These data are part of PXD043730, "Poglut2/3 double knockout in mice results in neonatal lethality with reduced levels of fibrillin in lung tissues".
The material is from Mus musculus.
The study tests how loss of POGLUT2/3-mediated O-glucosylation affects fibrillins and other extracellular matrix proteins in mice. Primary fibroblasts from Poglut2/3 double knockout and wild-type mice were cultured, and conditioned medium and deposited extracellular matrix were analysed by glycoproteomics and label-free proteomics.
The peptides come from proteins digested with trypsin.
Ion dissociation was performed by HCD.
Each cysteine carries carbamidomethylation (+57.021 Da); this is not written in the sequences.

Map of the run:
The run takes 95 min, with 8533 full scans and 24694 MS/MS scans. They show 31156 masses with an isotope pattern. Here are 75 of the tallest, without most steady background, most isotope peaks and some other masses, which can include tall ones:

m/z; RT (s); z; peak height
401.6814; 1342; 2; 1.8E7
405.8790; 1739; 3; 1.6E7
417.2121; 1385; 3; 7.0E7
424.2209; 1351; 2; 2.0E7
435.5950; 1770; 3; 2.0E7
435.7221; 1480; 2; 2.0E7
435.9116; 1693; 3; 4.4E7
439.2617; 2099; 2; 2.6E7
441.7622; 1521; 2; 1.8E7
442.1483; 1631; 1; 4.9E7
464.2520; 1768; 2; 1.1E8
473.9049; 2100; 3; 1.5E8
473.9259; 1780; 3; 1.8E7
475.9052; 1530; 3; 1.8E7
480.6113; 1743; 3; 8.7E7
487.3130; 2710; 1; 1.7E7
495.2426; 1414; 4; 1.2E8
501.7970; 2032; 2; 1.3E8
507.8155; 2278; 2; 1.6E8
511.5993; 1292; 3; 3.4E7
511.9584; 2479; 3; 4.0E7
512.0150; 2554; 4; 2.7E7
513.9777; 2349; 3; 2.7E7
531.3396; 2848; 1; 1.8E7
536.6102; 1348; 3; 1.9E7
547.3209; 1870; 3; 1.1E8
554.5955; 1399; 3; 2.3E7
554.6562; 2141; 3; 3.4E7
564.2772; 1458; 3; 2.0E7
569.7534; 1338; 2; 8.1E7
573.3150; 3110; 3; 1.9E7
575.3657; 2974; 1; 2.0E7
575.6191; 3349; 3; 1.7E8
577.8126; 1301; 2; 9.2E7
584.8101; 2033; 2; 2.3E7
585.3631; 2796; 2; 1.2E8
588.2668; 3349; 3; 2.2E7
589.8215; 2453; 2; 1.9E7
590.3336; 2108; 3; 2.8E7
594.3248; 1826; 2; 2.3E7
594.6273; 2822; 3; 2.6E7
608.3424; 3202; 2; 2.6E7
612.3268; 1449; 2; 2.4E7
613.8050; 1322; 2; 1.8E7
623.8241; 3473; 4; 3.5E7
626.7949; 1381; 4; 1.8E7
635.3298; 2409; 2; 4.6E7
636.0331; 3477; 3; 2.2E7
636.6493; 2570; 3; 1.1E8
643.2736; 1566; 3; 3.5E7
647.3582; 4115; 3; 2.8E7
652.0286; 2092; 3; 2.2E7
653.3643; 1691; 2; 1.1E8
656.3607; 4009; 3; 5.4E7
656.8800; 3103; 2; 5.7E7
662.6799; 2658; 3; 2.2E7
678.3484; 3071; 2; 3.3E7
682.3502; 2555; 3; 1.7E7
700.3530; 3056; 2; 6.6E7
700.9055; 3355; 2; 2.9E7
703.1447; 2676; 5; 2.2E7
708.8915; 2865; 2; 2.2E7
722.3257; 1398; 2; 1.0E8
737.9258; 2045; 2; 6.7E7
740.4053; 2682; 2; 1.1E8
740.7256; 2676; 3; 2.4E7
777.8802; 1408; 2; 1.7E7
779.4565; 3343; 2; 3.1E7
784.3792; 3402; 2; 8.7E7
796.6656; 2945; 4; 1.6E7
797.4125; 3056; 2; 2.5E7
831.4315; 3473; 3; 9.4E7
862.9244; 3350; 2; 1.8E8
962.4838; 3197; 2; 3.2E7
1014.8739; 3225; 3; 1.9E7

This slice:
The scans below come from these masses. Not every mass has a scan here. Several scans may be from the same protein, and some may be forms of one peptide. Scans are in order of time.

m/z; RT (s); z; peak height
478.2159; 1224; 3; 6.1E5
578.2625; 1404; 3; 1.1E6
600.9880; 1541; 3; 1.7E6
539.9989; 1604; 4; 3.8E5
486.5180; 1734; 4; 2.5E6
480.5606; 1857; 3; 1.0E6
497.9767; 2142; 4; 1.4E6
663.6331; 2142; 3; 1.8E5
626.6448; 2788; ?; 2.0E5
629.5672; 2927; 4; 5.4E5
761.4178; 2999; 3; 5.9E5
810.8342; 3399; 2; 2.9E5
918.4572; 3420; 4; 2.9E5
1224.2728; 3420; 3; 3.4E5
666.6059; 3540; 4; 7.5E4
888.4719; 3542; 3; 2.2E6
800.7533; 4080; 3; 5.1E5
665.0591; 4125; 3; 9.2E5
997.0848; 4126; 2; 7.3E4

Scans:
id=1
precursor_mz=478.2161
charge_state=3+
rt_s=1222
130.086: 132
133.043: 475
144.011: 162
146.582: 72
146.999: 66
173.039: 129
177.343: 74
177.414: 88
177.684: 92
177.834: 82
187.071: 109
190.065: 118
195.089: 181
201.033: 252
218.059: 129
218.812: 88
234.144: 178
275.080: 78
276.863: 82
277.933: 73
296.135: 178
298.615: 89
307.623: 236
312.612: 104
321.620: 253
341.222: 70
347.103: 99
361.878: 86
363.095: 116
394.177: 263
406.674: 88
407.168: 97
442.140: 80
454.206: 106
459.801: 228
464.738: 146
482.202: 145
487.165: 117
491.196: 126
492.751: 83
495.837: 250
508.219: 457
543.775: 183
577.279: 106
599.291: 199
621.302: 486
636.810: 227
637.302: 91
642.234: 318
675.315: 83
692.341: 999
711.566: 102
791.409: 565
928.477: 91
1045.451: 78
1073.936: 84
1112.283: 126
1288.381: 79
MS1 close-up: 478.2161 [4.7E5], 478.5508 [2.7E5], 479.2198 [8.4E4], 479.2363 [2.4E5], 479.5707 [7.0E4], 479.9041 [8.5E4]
What it could be: {"CGETGHVAINCSK": 0.99}
Annotated peaks:
130.086,y1-NH3
133.043,a1
187.071,int. GE
190.065,a2
195.089,int. GH
218.059,b2
234.144,y2
275.080,int. NC
296.135,int. TGH
312.612,b6-H2O++
321.620,b6++
347.103,b3
394.177,y3
406.674,b8++
454.206,b9-H2O++
464.738,y8++
487.165,b5-H2O
491.196,y4-NH3
508.219,y4
543.775,y10++
599.291,y11-H2O++
621.302,y5
636.810,y12++
642.234,b6
675.315,y6-NH3
692.341,y6
791.409,y7
928.477,y8

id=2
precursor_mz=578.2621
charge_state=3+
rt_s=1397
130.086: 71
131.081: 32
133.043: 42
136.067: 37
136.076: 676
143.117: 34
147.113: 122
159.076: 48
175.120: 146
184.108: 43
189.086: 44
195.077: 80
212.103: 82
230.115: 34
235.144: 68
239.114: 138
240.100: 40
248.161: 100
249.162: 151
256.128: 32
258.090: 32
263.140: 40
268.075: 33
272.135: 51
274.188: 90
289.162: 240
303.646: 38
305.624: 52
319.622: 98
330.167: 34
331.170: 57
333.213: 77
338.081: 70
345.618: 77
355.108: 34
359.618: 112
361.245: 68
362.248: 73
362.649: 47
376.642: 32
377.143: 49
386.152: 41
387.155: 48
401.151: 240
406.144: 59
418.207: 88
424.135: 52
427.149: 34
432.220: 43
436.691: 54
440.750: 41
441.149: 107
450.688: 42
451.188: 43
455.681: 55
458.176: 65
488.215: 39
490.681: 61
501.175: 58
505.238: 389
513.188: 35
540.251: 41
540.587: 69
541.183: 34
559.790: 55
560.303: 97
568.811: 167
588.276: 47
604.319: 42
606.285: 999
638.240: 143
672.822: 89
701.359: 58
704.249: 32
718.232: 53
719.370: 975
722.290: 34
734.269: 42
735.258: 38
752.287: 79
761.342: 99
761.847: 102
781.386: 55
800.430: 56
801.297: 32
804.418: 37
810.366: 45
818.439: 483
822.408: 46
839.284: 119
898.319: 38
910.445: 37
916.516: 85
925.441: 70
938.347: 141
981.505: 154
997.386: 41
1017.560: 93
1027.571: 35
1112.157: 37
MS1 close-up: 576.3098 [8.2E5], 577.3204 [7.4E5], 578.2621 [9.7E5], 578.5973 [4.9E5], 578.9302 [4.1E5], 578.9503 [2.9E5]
What it could be: {"NPCQDHYVLTSENR": 0.99}
Annotated peaks:
133.043,immonium C(cam)
136.076,immonium Y
175.120,y1
184.108,a2
189.086,int. TS
195.077,b2-NH3
212.103,b2
235.144,int. YV-CO
258.090,int. PC
263.140,int. YV
272.135,y2-NH3
289.162,y2
303.646,y5++
355.108,b3-NH3
376.642,b6++
386.152,int. PCQ
418.207,y3
458.176,b7++
488.215,y4-NH3
501.175,int. PCQD
505.238,y4
540.251,y13+++
540.587,y13+++ iso1
541.183,int. CQDH
559.790,y9++
588.276,y5-H2O
606.285,y5
638.240,int. PCQDH
701.359,y6-H2O
719.370,y6
734.269,b6-H2O
735.258,b6-NH3
752.287,b6
761.342,y12++
761.847,y12++ iso1
800.430,y7-H2O
801.297,int. PCQDHY
818.439,y7
898.319,b7-NH3
981.505,y8
997.386,b8-NH3

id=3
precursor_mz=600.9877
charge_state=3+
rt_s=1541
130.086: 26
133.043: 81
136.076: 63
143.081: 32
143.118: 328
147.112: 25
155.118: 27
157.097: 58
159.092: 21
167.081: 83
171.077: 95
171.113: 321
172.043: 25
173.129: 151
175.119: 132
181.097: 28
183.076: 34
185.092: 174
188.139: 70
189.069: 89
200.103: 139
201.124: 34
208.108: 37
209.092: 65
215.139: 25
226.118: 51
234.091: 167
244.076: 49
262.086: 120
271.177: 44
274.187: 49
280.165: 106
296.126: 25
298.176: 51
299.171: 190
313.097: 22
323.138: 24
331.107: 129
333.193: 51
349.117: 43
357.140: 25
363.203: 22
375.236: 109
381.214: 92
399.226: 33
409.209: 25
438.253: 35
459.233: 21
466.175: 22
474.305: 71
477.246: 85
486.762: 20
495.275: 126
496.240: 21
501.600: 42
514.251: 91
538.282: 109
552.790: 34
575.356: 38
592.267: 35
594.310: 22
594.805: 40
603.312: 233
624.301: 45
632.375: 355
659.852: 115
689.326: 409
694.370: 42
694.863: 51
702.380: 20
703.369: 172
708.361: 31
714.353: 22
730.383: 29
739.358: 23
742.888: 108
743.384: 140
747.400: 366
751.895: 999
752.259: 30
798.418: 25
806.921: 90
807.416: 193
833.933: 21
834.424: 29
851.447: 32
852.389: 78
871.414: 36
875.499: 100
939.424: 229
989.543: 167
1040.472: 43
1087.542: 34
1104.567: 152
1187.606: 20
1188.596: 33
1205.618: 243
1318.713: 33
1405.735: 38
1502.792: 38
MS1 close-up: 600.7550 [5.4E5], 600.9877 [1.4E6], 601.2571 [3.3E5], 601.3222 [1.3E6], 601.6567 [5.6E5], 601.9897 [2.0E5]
What it could be: {"VAQPSITDNKDGTVTVR": 0.99}
Annotated peaks:
143.118,a2
157.097,int. PS-CO
167.081,int. PS-H2O
171.113,b2
173.129,int. SI-CO
175.119,y1
185.092,int. PS
200.103,int. AQ
201.124,int. SI
215.139,int. IT
226.118,int. QP
271.177,a3
274.187,y2
280.165,int. PSI-H2O
298.176,int. PSI
299.171,b3
375.236,y3
399.226,int. PSIT
438.253,y8++
474.305,y4
486.762,y9-NH3++
495.275,y9++
501.600,y14+++
514.251,int. PSITD
552.790,y10++
575.356,y5
594.310,y11-H2O++
594.805,y11-NH3++
603.312,y11++
632.375,y6
659.852,y12++
694.370,y13-H2O++
694.863,y13-NH3++
703.369,y13++
730.383,y7-NH3
742.888,y14-H2O++
743.384,y14-NH3++
747.400,y7
751.895,y14++
806.921,y15-H2O++
807.416,y15-NH3++
851.447,y16++
875.499,y8
989.543,y9
1087.542,y10-NH3
1104.567,y10
1187.606,y11-H2O
1188.596,y11-NH3
1205.618,y11
1318.713,y12
1405.735,y13
1502.792,y14
Further peaks fit a co-eluting peptide: CTSYPDGSWK [z=2] - y1 147.112, b2 262.086, y2 333.193, b3 349.117, y4 477.246, y6 689.326, y7 852.389, y8 939.424, y9 1040.472

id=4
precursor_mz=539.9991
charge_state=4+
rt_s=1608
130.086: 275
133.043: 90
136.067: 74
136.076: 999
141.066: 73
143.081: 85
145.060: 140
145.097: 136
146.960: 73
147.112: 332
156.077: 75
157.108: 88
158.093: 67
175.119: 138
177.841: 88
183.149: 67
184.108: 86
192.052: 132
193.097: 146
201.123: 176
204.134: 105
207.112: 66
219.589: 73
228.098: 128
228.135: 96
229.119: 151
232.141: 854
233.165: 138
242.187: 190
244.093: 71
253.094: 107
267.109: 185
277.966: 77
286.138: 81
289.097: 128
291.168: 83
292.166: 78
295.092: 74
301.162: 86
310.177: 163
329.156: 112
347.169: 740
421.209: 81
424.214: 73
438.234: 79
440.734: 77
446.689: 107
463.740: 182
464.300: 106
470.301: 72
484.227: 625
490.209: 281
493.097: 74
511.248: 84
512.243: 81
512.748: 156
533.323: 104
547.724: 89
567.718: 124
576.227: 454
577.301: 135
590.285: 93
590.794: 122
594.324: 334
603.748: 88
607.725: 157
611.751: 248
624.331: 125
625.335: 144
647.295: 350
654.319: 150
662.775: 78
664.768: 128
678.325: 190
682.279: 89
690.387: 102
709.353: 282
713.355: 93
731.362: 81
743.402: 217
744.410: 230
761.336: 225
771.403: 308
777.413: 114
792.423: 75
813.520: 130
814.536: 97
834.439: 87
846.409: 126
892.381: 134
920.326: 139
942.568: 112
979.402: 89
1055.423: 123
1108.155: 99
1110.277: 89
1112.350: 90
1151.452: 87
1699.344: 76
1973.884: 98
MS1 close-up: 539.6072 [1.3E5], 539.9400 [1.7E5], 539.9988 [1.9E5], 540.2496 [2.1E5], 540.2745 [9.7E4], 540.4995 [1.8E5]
What it could be: {"LKVEGYSGTAGDSMNYHN[Deamidated]GR": 0.99}
Annotated peaks:
136.076,immonium Y
157.108,y1-H2O
158.093,y1-NH3
175.119,y1
232.141,y2
242.187,b2
244.093,int. AGD
286.138,int. VEG
329.156,y3-H2O
347.169,y3
446.689,y7++
470.301,b4
484.227,y4
490.209,y8++
547.724,y9++
567.718,y10-NH3++
576.227,y10++
611.751,y11++
647.295,y5
682.279,y13-NH3++
690.387,b6
761.336,y6
777.413,b7
834.439,b8
892.381,y7
979.402,y8
1151.452,y10

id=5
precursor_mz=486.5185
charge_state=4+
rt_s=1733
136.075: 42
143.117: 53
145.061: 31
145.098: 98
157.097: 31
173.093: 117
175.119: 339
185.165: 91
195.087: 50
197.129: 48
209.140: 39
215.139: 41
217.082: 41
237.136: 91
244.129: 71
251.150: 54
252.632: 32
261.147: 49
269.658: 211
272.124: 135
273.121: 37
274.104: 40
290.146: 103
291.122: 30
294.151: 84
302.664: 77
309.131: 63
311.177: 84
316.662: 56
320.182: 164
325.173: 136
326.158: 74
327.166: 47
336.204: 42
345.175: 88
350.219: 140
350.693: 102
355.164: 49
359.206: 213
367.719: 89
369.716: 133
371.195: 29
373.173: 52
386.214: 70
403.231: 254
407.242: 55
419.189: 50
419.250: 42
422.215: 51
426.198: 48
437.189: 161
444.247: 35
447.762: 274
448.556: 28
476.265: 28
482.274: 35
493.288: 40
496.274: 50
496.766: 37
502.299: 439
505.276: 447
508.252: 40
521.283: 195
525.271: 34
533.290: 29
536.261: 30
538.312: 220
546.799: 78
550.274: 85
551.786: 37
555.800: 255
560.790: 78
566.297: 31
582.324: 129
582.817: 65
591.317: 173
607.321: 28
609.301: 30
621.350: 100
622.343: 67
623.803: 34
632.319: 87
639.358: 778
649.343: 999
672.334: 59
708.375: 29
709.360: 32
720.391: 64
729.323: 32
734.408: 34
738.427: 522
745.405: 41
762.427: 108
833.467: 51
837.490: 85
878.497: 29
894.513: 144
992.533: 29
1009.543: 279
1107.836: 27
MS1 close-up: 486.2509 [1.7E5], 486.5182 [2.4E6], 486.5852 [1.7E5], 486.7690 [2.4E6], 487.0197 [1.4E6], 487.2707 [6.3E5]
What it could be: {"HGLVNAGYRAIDSLSIEK": 0.65}
Annotated peaks:
136.075,immonium Y
195.087,b2
252.632,b5-NH3++
261.147,b5++
316.662,b7-NH3++
325.173,b7++
407.242,b4
444.247,y8-NH3++
476.265,y4
493.288,a5
521.283,b5
621.350,a7
632.319,b7-NH3
649.343,b7
Further peaks fit a co-eluting peptide: VIHGNQIATNGVVHVIDR [z=4] - y1 175.119, y2 290.146, b3 350.219, y3 403.231, y4 502.299, y5 639.358, y6 738.427, b7 762.427, b8 833.467, y7 837.490, y8 894.513

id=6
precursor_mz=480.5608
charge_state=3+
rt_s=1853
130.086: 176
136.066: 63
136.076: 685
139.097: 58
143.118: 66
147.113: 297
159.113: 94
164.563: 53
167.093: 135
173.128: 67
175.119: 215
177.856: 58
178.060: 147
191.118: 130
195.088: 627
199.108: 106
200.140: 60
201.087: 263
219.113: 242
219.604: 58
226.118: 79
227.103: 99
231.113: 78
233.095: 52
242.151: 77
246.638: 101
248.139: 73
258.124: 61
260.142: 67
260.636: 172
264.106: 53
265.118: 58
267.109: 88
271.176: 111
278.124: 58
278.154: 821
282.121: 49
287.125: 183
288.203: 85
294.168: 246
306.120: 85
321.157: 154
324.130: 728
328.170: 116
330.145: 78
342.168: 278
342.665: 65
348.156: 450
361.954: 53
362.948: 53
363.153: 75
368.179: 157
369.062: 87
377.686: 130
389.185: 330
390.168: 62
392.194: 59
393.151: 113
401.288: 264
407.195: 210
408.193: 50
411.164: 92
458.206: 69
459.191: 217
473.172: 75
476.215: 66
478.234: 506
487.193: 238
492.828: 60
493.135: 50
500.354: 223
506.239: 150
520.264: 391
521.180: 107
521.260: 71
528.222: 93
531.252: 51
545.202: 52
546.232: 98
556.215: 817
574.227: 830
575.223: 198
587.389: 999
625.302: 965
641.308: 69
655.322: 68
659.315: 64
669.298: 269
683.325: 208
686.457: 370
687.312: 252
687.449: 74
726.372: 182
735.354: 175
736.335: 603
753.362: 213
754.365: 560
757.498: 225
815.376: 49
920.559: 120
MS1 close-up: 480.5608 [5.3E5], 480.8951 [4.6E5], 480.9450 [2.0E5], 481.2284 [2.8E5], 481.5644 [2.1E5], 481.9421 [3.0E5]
What it could be: {"GHEYSIQFAEMK": 0.99}
Annotated peaks:
130.086,y1-NH3
136.076,immonium Y
147.113,y1
167.093,a2
191.118,int. FA-CO
195.088,b2
201.087,int. AE
219.113,int. FA
242.151,int. IQ
260.142,y2-H2O
267.109,int. HE
278.154,y2
306.120,b3-H2O
324.130,b3
330.145,int. FAE-H2O
348.156,int. FAE
368.179,y6-H2O++
389.185,y3-H2O
390.168,y3-NH3
407.195,y3
408.193,b7++
476.215,int. QFAE
478.234,y4
487.193,b4
546.232,a5
556.215,b5-H2O
574.227,b5
625.302,y5
659.315,a6
669.298,b6-H2O
687.312,b6
735.354,y6-H2O
736.335,y6-NH3
753.362,y6
815.376,b7

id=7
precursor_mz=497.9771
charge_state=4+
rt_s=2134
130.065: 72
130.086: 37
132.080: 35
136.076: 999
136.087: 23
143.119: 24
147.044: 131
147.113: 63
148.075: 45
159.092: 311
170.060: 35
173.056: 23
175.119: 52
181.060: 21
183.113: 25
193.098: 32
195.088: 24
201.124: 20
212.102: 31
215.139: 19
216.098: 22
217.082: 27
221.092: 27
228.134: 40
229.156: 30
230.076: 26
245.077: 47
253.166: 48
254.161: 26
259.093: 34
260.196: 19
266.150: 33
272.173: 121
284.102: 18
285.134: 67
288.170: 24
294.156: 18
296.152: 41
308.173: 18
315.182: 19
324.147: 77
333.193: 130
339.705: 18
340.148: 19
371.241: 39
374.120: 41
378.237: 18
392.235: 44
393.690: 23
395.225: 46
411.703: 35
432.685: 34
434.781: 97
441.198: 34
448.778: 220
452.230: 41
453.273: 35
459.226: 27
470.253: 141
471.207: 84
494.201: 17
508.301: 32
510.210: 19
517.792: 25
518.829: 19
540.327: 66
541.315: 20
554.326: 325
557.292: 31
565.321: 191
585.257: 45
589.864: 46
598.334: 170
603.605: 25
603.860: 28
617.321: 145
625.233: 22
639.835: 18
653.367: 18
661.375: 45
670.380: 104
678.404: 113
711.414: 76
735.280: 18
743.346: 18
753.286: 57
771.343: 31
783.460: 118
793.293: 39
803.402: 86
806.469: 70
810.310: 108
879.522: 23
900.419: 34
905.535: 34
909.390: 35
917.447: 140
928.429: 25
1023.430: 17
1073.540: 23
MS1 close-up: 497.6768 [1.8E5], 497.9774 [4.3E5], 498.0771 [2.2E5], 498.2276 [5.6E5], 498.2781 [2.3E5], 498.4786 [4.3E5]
What it could be: {"YGDNNHSQGVNWFHWK": 0.99}
Annotated peaks:
130.086,y1-NH3
136.076,immonium Y
147.113,y1
159.092,immonium W
193.098,a2
221.092,b2
315.182,y2-H2O
333.193,y2
393.690,y5-NH3++
459.226,y6++
470.253,y3
585.257,int. NWFH
617.321,y4
803.402,y5
900.419,y6-NH3
917.447,y6
1073.540,y8
Further peaks fit a co-eluting peptide: LRPRPYLPNVDEEVQIGHVPR [z=5] - y1 175.119, y2 272.173, y3 371.241, y4 508.301, y5 565.321, y6 678.404, b6 783.460, y7 806.469, y8 905.535

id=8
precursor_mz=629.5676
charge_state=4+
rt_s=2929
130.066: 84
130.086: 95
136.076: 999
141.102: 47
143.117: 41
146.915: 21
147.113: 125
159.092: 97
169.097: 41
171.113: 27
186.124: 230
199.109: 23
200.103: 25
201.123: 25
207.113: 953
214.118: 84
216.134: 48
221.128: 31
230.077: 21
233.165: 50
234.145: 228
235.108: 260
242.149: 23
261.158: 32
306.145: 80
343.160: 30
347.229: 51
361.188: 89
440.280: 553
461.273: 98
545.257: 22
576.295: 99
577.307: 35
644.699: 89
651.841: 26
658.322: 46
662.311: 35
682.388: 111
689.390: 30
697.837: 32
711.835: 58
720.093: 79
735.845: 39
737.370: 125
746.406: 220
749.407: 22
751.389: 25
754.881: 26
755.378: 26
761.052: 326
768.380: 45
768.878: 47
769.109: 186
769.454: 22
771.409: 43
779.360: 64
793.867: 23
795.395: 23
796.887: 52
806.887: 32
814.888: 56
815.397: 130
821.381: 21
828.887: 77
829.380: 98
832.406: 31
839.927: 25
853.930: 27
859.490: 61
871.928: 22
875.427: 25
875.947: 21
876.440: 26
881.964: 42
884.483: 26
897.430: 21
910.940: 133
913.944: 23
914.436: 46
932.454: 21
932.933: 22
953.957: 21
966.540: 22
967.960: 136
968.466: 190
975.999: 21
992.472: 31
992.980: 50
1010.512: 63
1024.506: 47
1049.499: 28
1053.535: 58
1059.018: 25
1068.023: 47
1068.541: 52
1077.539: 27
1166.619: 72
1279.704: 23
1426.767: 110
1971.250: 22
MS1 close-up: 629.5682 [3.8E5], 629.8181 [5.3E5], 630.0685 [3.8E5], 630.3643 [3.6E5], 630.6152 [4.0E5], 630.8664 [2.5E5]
What it could be: {"AYAAGFGDRREEFWLGLDNLSK": 0.99}
Annotated peaks:
130.086,y1-NH3
136.076,immonium Y
143.117,int. LG-CO
147.113,y1
159.092,immonium W
171.113,int. LG
200.103,int. AAG
201.123,int. LS
207.113,a2
216.134,y2-H2O
230.077,int. DN
234.145,y2
235.108,b2
306.145,b3
343.160,int. LDN
347.229,y3
461.273,y4
576.295,y5
662.311,b12++
689.390,y6
735.845,b13++
737.370,y19+++
746.406,y7
761.052,y20+++
795.395,y13-NH3++
815.397,y21+++
828.887,b14++
859.490,y8
881.964,y14++
913.944,b16++

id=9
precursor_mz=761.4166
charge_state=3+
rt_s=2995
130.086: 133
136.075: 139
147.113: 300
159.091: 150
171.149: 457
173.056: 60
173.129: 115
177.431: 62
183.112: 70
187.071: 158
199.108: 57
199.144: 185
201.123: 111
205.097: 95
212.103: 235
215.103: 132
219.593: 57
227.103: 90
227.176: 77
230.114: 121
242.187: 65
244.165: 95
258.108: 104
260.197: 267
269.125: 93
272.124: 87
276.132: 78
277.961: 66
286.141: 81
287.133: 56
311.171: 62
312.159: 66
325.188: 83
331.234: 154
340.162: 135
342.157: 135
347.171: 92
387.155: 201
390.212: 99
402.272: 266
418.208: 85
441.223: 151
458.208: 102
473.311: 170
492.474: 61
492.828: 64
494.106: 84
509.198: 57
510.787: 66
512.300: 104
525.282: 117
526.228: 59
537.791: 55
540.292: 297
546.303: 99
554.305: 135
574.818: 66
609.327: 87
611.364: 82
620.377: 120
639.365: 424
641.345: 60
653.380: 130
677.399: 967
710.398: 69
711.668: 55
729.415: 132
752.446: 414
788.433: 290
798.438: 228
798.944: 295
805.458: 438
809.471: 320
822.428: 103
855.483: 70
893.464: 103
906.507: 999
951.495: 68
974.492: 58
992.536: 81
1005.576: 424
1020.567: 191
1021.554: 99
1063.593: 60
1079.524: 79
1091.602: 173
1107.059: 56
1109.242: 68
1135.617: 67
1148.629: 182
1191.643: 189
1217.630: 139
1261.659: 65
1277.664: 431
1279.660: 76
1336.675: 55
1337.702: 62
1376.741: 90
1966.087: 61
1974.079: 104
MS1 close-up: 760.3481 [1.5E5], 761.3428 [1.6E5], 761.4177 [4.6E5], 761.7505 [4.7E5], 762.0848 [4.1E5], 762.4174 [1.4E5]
What it could be: {"VVGFHVLGPNAGEVTQGFAAALK": 0.99}
Annotated peaks:
130.086,y1-NH3
147.113,y1
171.149,a2
173.129,int. VT-CO
183.112,int. VT-H2O
187.071,int. GE
199.144,b2
201.123,int. VT
205.097,int. GF
212.103,int. PN
230.114,int. TQ
242.187,y2-H2O
258.108,int. AGE
260.197,y2
269.125,int. GPN
276.132,int. GFA
286.141,int. GEV
331.234,y3
340.162,int. GPNA
342.157,int. GFH
347.171,int. GFAA
402.272,y4
441.223,int. VGFH
473.311,y5
510.787,b10++
512.300,a5
537.791,b11-NH3++
540.292,b5
546.303,b11++
574.818,b12++
611.364,a6
620.377,y6
639.365,b6
677.399,y7
752.446,b7
788.433,y8-NH3
805.458,y8
809.471,b8
822.428,y17++
906.507,b9
1005.576,y10
1020.567,b10
1091.602,b11
1148.629,b12
1191.643,y12
1277.664,b13
1376.741,b14

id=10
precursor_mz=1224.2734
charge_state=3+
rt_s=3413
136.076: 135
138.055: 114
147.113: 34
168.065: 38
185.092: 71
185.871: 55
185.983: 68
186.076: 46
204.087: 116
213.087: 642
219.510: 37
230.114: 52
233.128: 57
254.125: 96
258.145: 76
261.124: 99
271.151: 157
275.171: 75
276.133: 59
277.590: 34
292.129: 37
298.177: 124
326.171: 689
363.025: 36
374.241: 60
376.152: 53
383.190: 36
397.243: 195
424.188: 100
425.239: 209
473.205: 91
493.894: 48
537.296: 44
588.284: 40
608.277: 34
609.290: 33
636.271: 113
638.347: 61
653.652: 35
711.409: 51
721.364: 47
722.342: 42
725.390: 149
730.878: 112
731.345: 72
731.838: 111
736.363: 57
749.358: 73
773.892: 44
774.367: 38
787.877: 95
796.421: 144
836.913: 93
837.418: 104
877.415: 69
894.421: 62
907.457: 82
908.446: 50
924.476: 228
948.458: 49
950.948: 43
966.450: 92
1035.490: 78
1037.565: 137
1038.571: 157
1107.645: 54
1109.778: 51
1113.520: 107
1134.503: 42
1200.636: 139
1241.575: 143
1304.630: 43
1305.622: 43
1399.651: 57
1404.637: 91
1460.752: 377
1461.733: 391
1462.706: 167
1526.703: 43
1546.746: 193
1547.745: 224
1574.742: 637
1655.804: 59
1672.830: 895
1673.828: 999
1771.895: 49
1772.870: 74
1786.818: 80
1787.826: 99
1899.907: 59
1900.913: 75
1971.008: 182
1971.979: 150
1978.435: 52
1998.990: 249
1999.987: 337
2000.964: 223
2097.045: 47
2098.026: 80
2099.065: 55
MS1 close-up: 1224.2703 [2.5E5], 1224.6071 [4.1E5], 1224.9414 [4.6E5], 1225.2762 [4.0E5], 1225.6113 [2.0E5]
What it could be: {"NRPGYGTGYFQYGLPDLVPDPYYIQASTYVQK": 0.99}
Annotated peaks:
136.076,immonium Y
147.113,y1
185.092,int. PD-CO
213.087,int. PD
233.128,int. PY-CO
254.125,b2-NH3
258.145,y2-NH3
261.124,int. PY
271.151,b2
275.171,y2
276.133,int. FQ
292.129,int. QY
326.171,int. LPD
374.241,y3
376.152,int. DPY
383.190,int. GLPD
424.188,int. PYY
425.239,int. PDLV
473.205,int. PDPY
537.296,y4
588.284,b5
636.271,int. PDPYY
638.347,y5
725.390,y6
730.878,y12++
731.345,b13++
736.363,int. PYYIQA
787.877,b14++
796.421,y7
836.913,y14++
837.418,y14++ iso1
907.457,y8-NH3
924.476,y8
966.450,b9
1037.565,y9
1038.571,y9 iso1
1113.520,b10
1200.636,y10
1241.575,b11
1404.637,b12
1460.752,y12
1546.746,a14
1547.745,a14 iso1
1574.742,b14
1655.804,y14-NH3
1672.830,y14
1673.828,y14 iso1
1771.895,y15
1786.818,b16
1787.826,b16 iso1
1899.907,b17
1900.913,b17 iso1
1998.990,b18
1999.987,y17
2097.045,y18

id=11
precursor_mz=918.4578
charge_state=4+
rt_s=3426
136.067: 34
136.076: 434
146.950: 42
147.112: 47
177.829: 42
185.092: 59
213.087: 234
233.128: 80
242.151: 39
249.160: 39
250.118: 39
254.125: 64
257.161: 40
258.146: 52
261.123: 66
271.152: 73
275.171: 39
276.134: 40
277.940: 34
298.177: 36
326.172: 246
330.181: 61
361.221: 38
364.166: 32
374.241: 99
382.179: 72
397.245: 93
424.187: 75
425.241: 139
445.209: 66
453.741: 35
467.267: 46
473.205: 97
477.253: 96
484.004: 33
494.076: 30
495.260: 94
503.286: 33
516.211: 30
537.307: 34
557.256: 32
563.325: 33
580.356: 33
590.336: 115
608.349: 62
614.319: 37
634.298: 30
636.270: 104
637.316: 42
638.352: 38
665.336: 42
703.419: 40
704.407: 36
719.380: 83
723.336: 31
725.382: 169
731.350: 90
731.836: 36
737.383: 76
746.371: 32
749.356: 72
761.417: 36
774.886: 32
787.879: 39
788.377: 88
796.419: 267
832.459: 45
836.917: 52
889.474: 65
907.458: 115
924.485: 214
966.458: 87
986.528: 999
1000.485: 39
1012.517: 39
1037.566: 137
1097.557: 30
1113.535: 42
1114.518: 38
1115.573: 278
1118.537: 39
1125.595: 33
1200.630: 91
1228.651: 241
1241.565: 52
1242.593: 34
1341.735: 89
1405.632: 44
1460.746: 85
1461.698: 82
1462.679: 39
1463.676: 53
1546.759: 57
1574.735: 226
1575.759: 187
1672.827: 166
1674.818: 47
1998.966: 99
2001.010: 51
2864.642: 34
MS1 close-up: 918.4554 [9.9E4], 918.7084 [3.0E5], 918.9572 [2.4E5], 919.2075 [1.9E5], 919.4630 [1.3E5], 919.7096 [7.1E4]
The same neutral mass as scan 10, in a different charge state and at about the same time. Recurring here: that scan's y6, y7, y8, y9, y10, y12, y14 and y14++.
What it could be: {"NRPGYGTGYFQYGLPDLVPDPYYIQASTYVQK": 0.99}
Annotated peaks:
136.076,immonium Y
147.112,y1
254.125,b2-NH3
257.161,y2-H2O
258.146,y2-NH3
271.152,b2
275.171,y2
326.172,int. LPD
374.241,y3
424.187,int. PYY
425.241,int. PDLV
453.741,y8-H2O++
473.205,int. PDPY
537.307,y4
557.256,b10++
636.270,int. PDPYY
637.316,int. PDLVPD
638.352,y5
725.382,y6
746.371,b7
749.356,int. PDPYYI
787.879,b14++
788.377,y13++
796.419,y7
836.917,y14++
907.458,y8-NH3
924.485,y8
966.458,b9
1000.485,y17++
1037.566,y9
1200.630,y10
1241.565,b11
1460.746,y12
1574.735,b14
1575.759,y13
1672.827,y14
1998.966,b18

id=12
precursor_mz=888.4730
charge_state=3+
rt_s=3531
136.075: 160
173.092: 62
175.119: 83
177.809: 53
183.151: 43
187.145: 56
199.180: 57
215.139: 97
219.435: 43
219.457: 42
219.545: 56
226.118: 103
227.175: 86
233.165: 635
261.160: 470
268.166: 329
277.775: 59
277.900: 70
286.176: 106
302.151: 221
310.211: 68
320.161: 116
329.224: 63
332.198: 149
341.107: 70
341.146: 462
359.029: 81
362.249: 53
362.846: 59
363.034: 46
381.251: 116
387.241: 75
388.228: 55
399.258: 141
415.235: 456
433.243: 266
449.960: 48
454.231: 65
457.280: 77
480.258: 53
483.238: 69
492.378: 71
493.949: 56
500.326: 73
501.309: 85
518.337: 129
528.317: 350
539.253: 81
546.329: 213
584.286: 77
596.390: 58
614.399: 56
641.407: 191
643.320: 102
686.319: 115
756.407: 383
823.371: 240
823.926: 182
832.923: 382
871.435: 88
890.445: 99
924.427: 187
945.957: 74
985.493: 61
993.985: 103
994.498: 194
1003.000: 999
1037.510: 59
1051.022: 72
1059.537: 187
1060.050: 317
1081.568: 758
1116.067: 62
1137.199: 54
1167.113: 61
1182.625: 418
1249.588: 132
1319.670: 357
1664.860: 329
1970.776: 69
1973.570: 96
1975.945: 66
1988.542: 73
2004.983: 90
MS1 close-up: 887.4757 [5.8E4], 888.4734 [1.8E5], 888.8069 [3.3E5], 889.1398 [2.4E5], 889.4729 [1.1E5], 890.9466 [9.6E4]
What it could be: {"LFATLLPQDPTFHTPLDLYAYAR": 0.99}
Annotated peaks:
136.075,immonium Y
173.092,int. AT
175.119,y1
187.145,int. TL-CO
199.180,int. LL-CO
215.139,int. TL
226.118,int. PQ
227.175,int. LL
233.165,a2
261.160,b2
268.166,int. ATL-H2O
286.176,int. ATL
302.151,int. FAT-H2O
320.161,int. FAT
332.198,b3
341.146,int. PQD
399.258,int. ATLL
415.235,b4-H2O
433.243,b4
454.231,int. LPQD
480.258,y4
483.238,int. PTFH
518.337,a5
528.317,b5-H2O
546.329,b5
584.286,int. PTFHT
641.407,b6-H2O
643.320,y5
686.319,int. PQDPTF
756.407,y6
823.926,y14-H2O++
832.923,y14++
871.435,y7
890.445,y15++
945.957,y16-NH3++
993.985,y17-H2O++
994.498,y17-NH3++
1003.000,y17++
1051.022,y18-NH3++
1059.537,y18++
1081.568,y9
1116.067,y19++
1182.625,y10
1319.670,y11
1664.860,y14
2004.983,y17

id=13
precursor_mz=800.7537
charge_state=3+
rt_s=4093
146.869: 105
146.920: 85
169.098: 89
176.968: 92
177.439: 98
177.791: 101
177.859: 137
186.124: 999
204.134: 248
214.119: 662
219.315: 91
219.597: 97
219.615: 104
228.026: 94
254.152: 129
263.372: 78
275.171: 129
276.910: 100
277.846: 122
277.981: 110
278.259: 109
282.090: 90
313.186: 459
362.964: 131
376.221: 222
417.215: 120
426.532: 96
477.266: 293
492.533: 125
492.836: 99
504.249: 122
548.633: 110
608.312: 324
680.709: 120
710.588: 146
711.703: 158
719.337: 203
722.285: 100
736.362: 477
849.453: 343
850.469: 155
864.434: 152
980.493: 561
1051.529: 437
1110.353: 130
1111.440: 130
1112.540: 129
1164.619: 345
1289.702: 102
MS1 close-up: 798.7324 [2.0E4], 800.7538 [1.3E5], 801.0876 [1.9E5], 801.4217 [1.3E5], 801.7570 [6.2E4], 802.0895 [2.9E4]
What it could be: {"NVVFSPYGVSSVLAMLQMTTAGK": 0.99}
Annotated peaks:
186.124,a2
204.134,y2
214.119,b2
275.171,y3
313.186,b3
376.221,y4
417.215,int. PYGV
477.266,y5
504.249,int. PYGVS
608.312,y6
719.337,y7-NH3
736.362,y7
849.453,y8
864.434,b8
980.493,y9
1051.529,y10
1164.619,y11

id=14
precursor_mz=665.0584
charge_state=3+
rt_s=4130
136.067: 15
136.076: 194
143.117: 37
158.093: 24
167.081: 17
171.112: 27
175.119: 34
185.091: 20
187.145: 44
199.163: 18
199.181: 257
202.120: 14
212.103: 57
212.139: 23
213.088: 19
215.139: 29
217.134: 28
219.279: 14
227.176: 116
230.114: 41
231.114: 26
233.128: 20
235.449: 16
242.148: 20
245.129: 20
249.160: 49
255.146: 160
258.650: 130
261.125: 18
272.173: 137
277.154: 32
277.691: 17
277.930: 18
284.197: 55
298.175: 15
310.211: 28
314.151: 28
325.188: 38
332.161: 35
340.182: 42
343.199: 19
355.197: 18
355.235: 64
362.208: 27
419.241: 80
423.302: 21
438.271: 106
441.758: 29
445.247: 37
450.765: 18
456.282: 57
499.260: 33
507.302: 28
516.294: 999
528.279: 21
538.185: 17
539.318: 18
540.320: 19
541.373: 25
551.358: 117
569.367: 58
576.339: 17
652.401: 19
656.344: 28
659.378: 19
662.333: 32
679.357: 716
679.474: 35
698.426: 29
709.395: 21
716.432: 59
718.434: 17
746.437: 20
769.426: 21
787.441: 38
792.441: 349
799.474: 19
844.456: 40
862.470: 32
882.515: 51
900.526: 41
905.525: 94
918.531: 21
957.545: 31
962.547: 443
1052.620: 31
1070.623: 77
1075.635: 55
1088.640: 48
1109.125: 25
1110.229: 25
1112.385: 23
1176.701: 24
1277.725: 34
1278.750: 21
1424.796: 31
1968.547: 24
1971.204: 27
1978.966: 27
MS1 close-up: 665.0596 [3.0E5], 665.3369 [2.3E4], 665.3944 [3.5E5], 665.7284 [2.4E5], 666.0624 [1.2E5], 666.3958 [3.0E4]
What it could be: {"LIQTIFTTIGLLYPFPR": 0.99}
Annotated peaks:
136.076,immonium Y
143.117,int. IG-CO
158.093,y1-NH3
171.112,int. IG
175.119,y1
187.145,int. TI-CO
199.181,a2
202.120,int. QT-CO
212.103,int. QT-H2O
215.139,int. TI
217.134,int. PF-CO
227.176,b2
230.114,int. QT
233.128,int. YP-CO
242.148,int. IQ
245.129,int. PF
249.160,int. LY-CO
255.146,y2-NH3
258.650,y4++
261.125,int. YP
272.173,y2
277.154,int. LY
284.197,int. IGL
325.188,int. IQT-H2O
340.182,y5++
343.199,int. IQT
355.235,b3
362.208,int. TIF
419.241,y3
438.271,b4-H2O
456.282,b4
516.294,y4
541.373,a5
551.358,b5-H2O
569.367,b5
659.378,prec-NH3+++
662.333,y5-NH3
679.357,y5
698.426,b6-H2O
716.432,b6
792.441,y6
799.474,b7-H2O
900.526,b8-H2O
905.525,y7
918.531,b8
962.547,y8
1070.623,b10-H2O
1075.635,y9
1088.640,b10
1277.725,y11
1424.796,y12

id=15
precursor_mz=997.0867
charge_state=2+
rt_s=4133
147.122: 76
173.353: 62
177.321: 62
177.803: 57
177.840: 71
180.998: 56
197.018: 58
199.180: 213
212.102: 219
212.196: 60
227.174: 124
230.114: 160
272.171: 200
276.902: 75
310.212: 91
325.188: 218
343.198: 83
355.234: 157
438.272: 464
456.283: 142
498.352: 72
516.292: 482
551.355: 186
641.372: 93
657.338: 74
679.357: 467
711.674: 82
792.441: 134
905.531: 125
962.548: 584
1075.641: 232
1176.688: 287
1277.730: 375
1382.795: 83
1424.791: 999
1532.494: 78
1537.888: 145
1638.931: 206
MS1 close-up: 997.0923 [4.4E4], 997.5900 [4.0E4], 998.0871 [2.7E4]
The same neutral mass as scan 14, in a different charge state and at about the same time. The peaks in common include that scan's y4, y5, y6, y7, y8, y9, y11 and y12.
What it could be: {"LIQTIFTTIGLLYPFPR": 0.99}
Annotated peaks:
199.180,a2
212.102,int. QT-H2O
227.174,b2
230.114,int. QT
272.171,y2
325.188,int. IQT-H2O
343.198,int. IQT
355.234,b3
438.272,b4-H2O
456.283,b4
516.292,y4
551.355,b5-H2O
679.357,y5
792.441,y6
905.531,y7
962.548,y8
1075.641,y9
1176.688,y10
1277.730,y11
1424.791,y12
1537.888,y13
1638.931,y14

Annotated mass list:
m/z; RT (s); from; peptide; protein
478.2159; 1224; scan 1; CGETGHVAINCSK; Cnbp
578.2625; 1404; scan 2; NPCQDHYVLTSENR; Efemp1
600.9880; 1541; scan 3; VAQPSITDNKDGTVTVR; Flna
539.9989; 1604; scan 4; LKVEGYSGTAGDSMNYHN[Deamidated]GR; Tnc
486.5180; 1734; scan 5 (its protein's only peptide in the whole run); HGLVNAGYRAIDSLSIEK (uncertain); Sardh, if the peptide is right (rests on one peptide)
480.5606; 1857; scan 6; GHEYSIQFAEMK; Tnc
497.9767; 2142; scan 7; YGDNNHSQGVNWFHWK; Tnc
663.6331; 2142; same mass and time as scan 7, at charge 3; YGDNNHSQGVNWFHWK; Tnc
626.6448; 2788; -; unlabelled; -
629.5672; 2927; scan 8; AYAAGFGDRREEFWLGLDNLSK; Tnc
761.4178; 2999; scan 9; VVGFHVLGPNAGEVTQGFAAALK; Txnrd1
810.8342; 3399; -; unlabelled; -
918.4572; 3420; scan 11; NRPGYGTGYFQYGLPDLVPDPYYIQASTYVQK; Lox
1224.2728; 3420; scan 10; NRPGYGTGYFQYGLPDLVPDPYYIQASTYVQK; Lox
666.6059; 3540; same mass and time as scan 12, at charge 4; LFATLLPQDPTFHTPLDLYAYAR; Lgals3bp
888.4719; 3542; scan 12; LFATLLPQDPTFHTPLDLYAYAR; Lgals3bp
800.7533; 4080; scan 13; NVVFSPYGVSSVLAMLQMTTAGK; Serpine1
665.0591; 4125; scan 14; LIQTIFTTIGLLYPFPR; Tnc
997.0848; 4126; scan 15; LIQTIFTTIGLLYPFPR; Tnc

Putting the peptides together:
- Scans 4, 6, 7, 8, 14 and 15: 5 peptides of Tenascin (Tnc, Q80YX1). These scans cover residues 1875-1891, 1951-1972, 2010-2029 and 2067-2094 of its 2110 residues.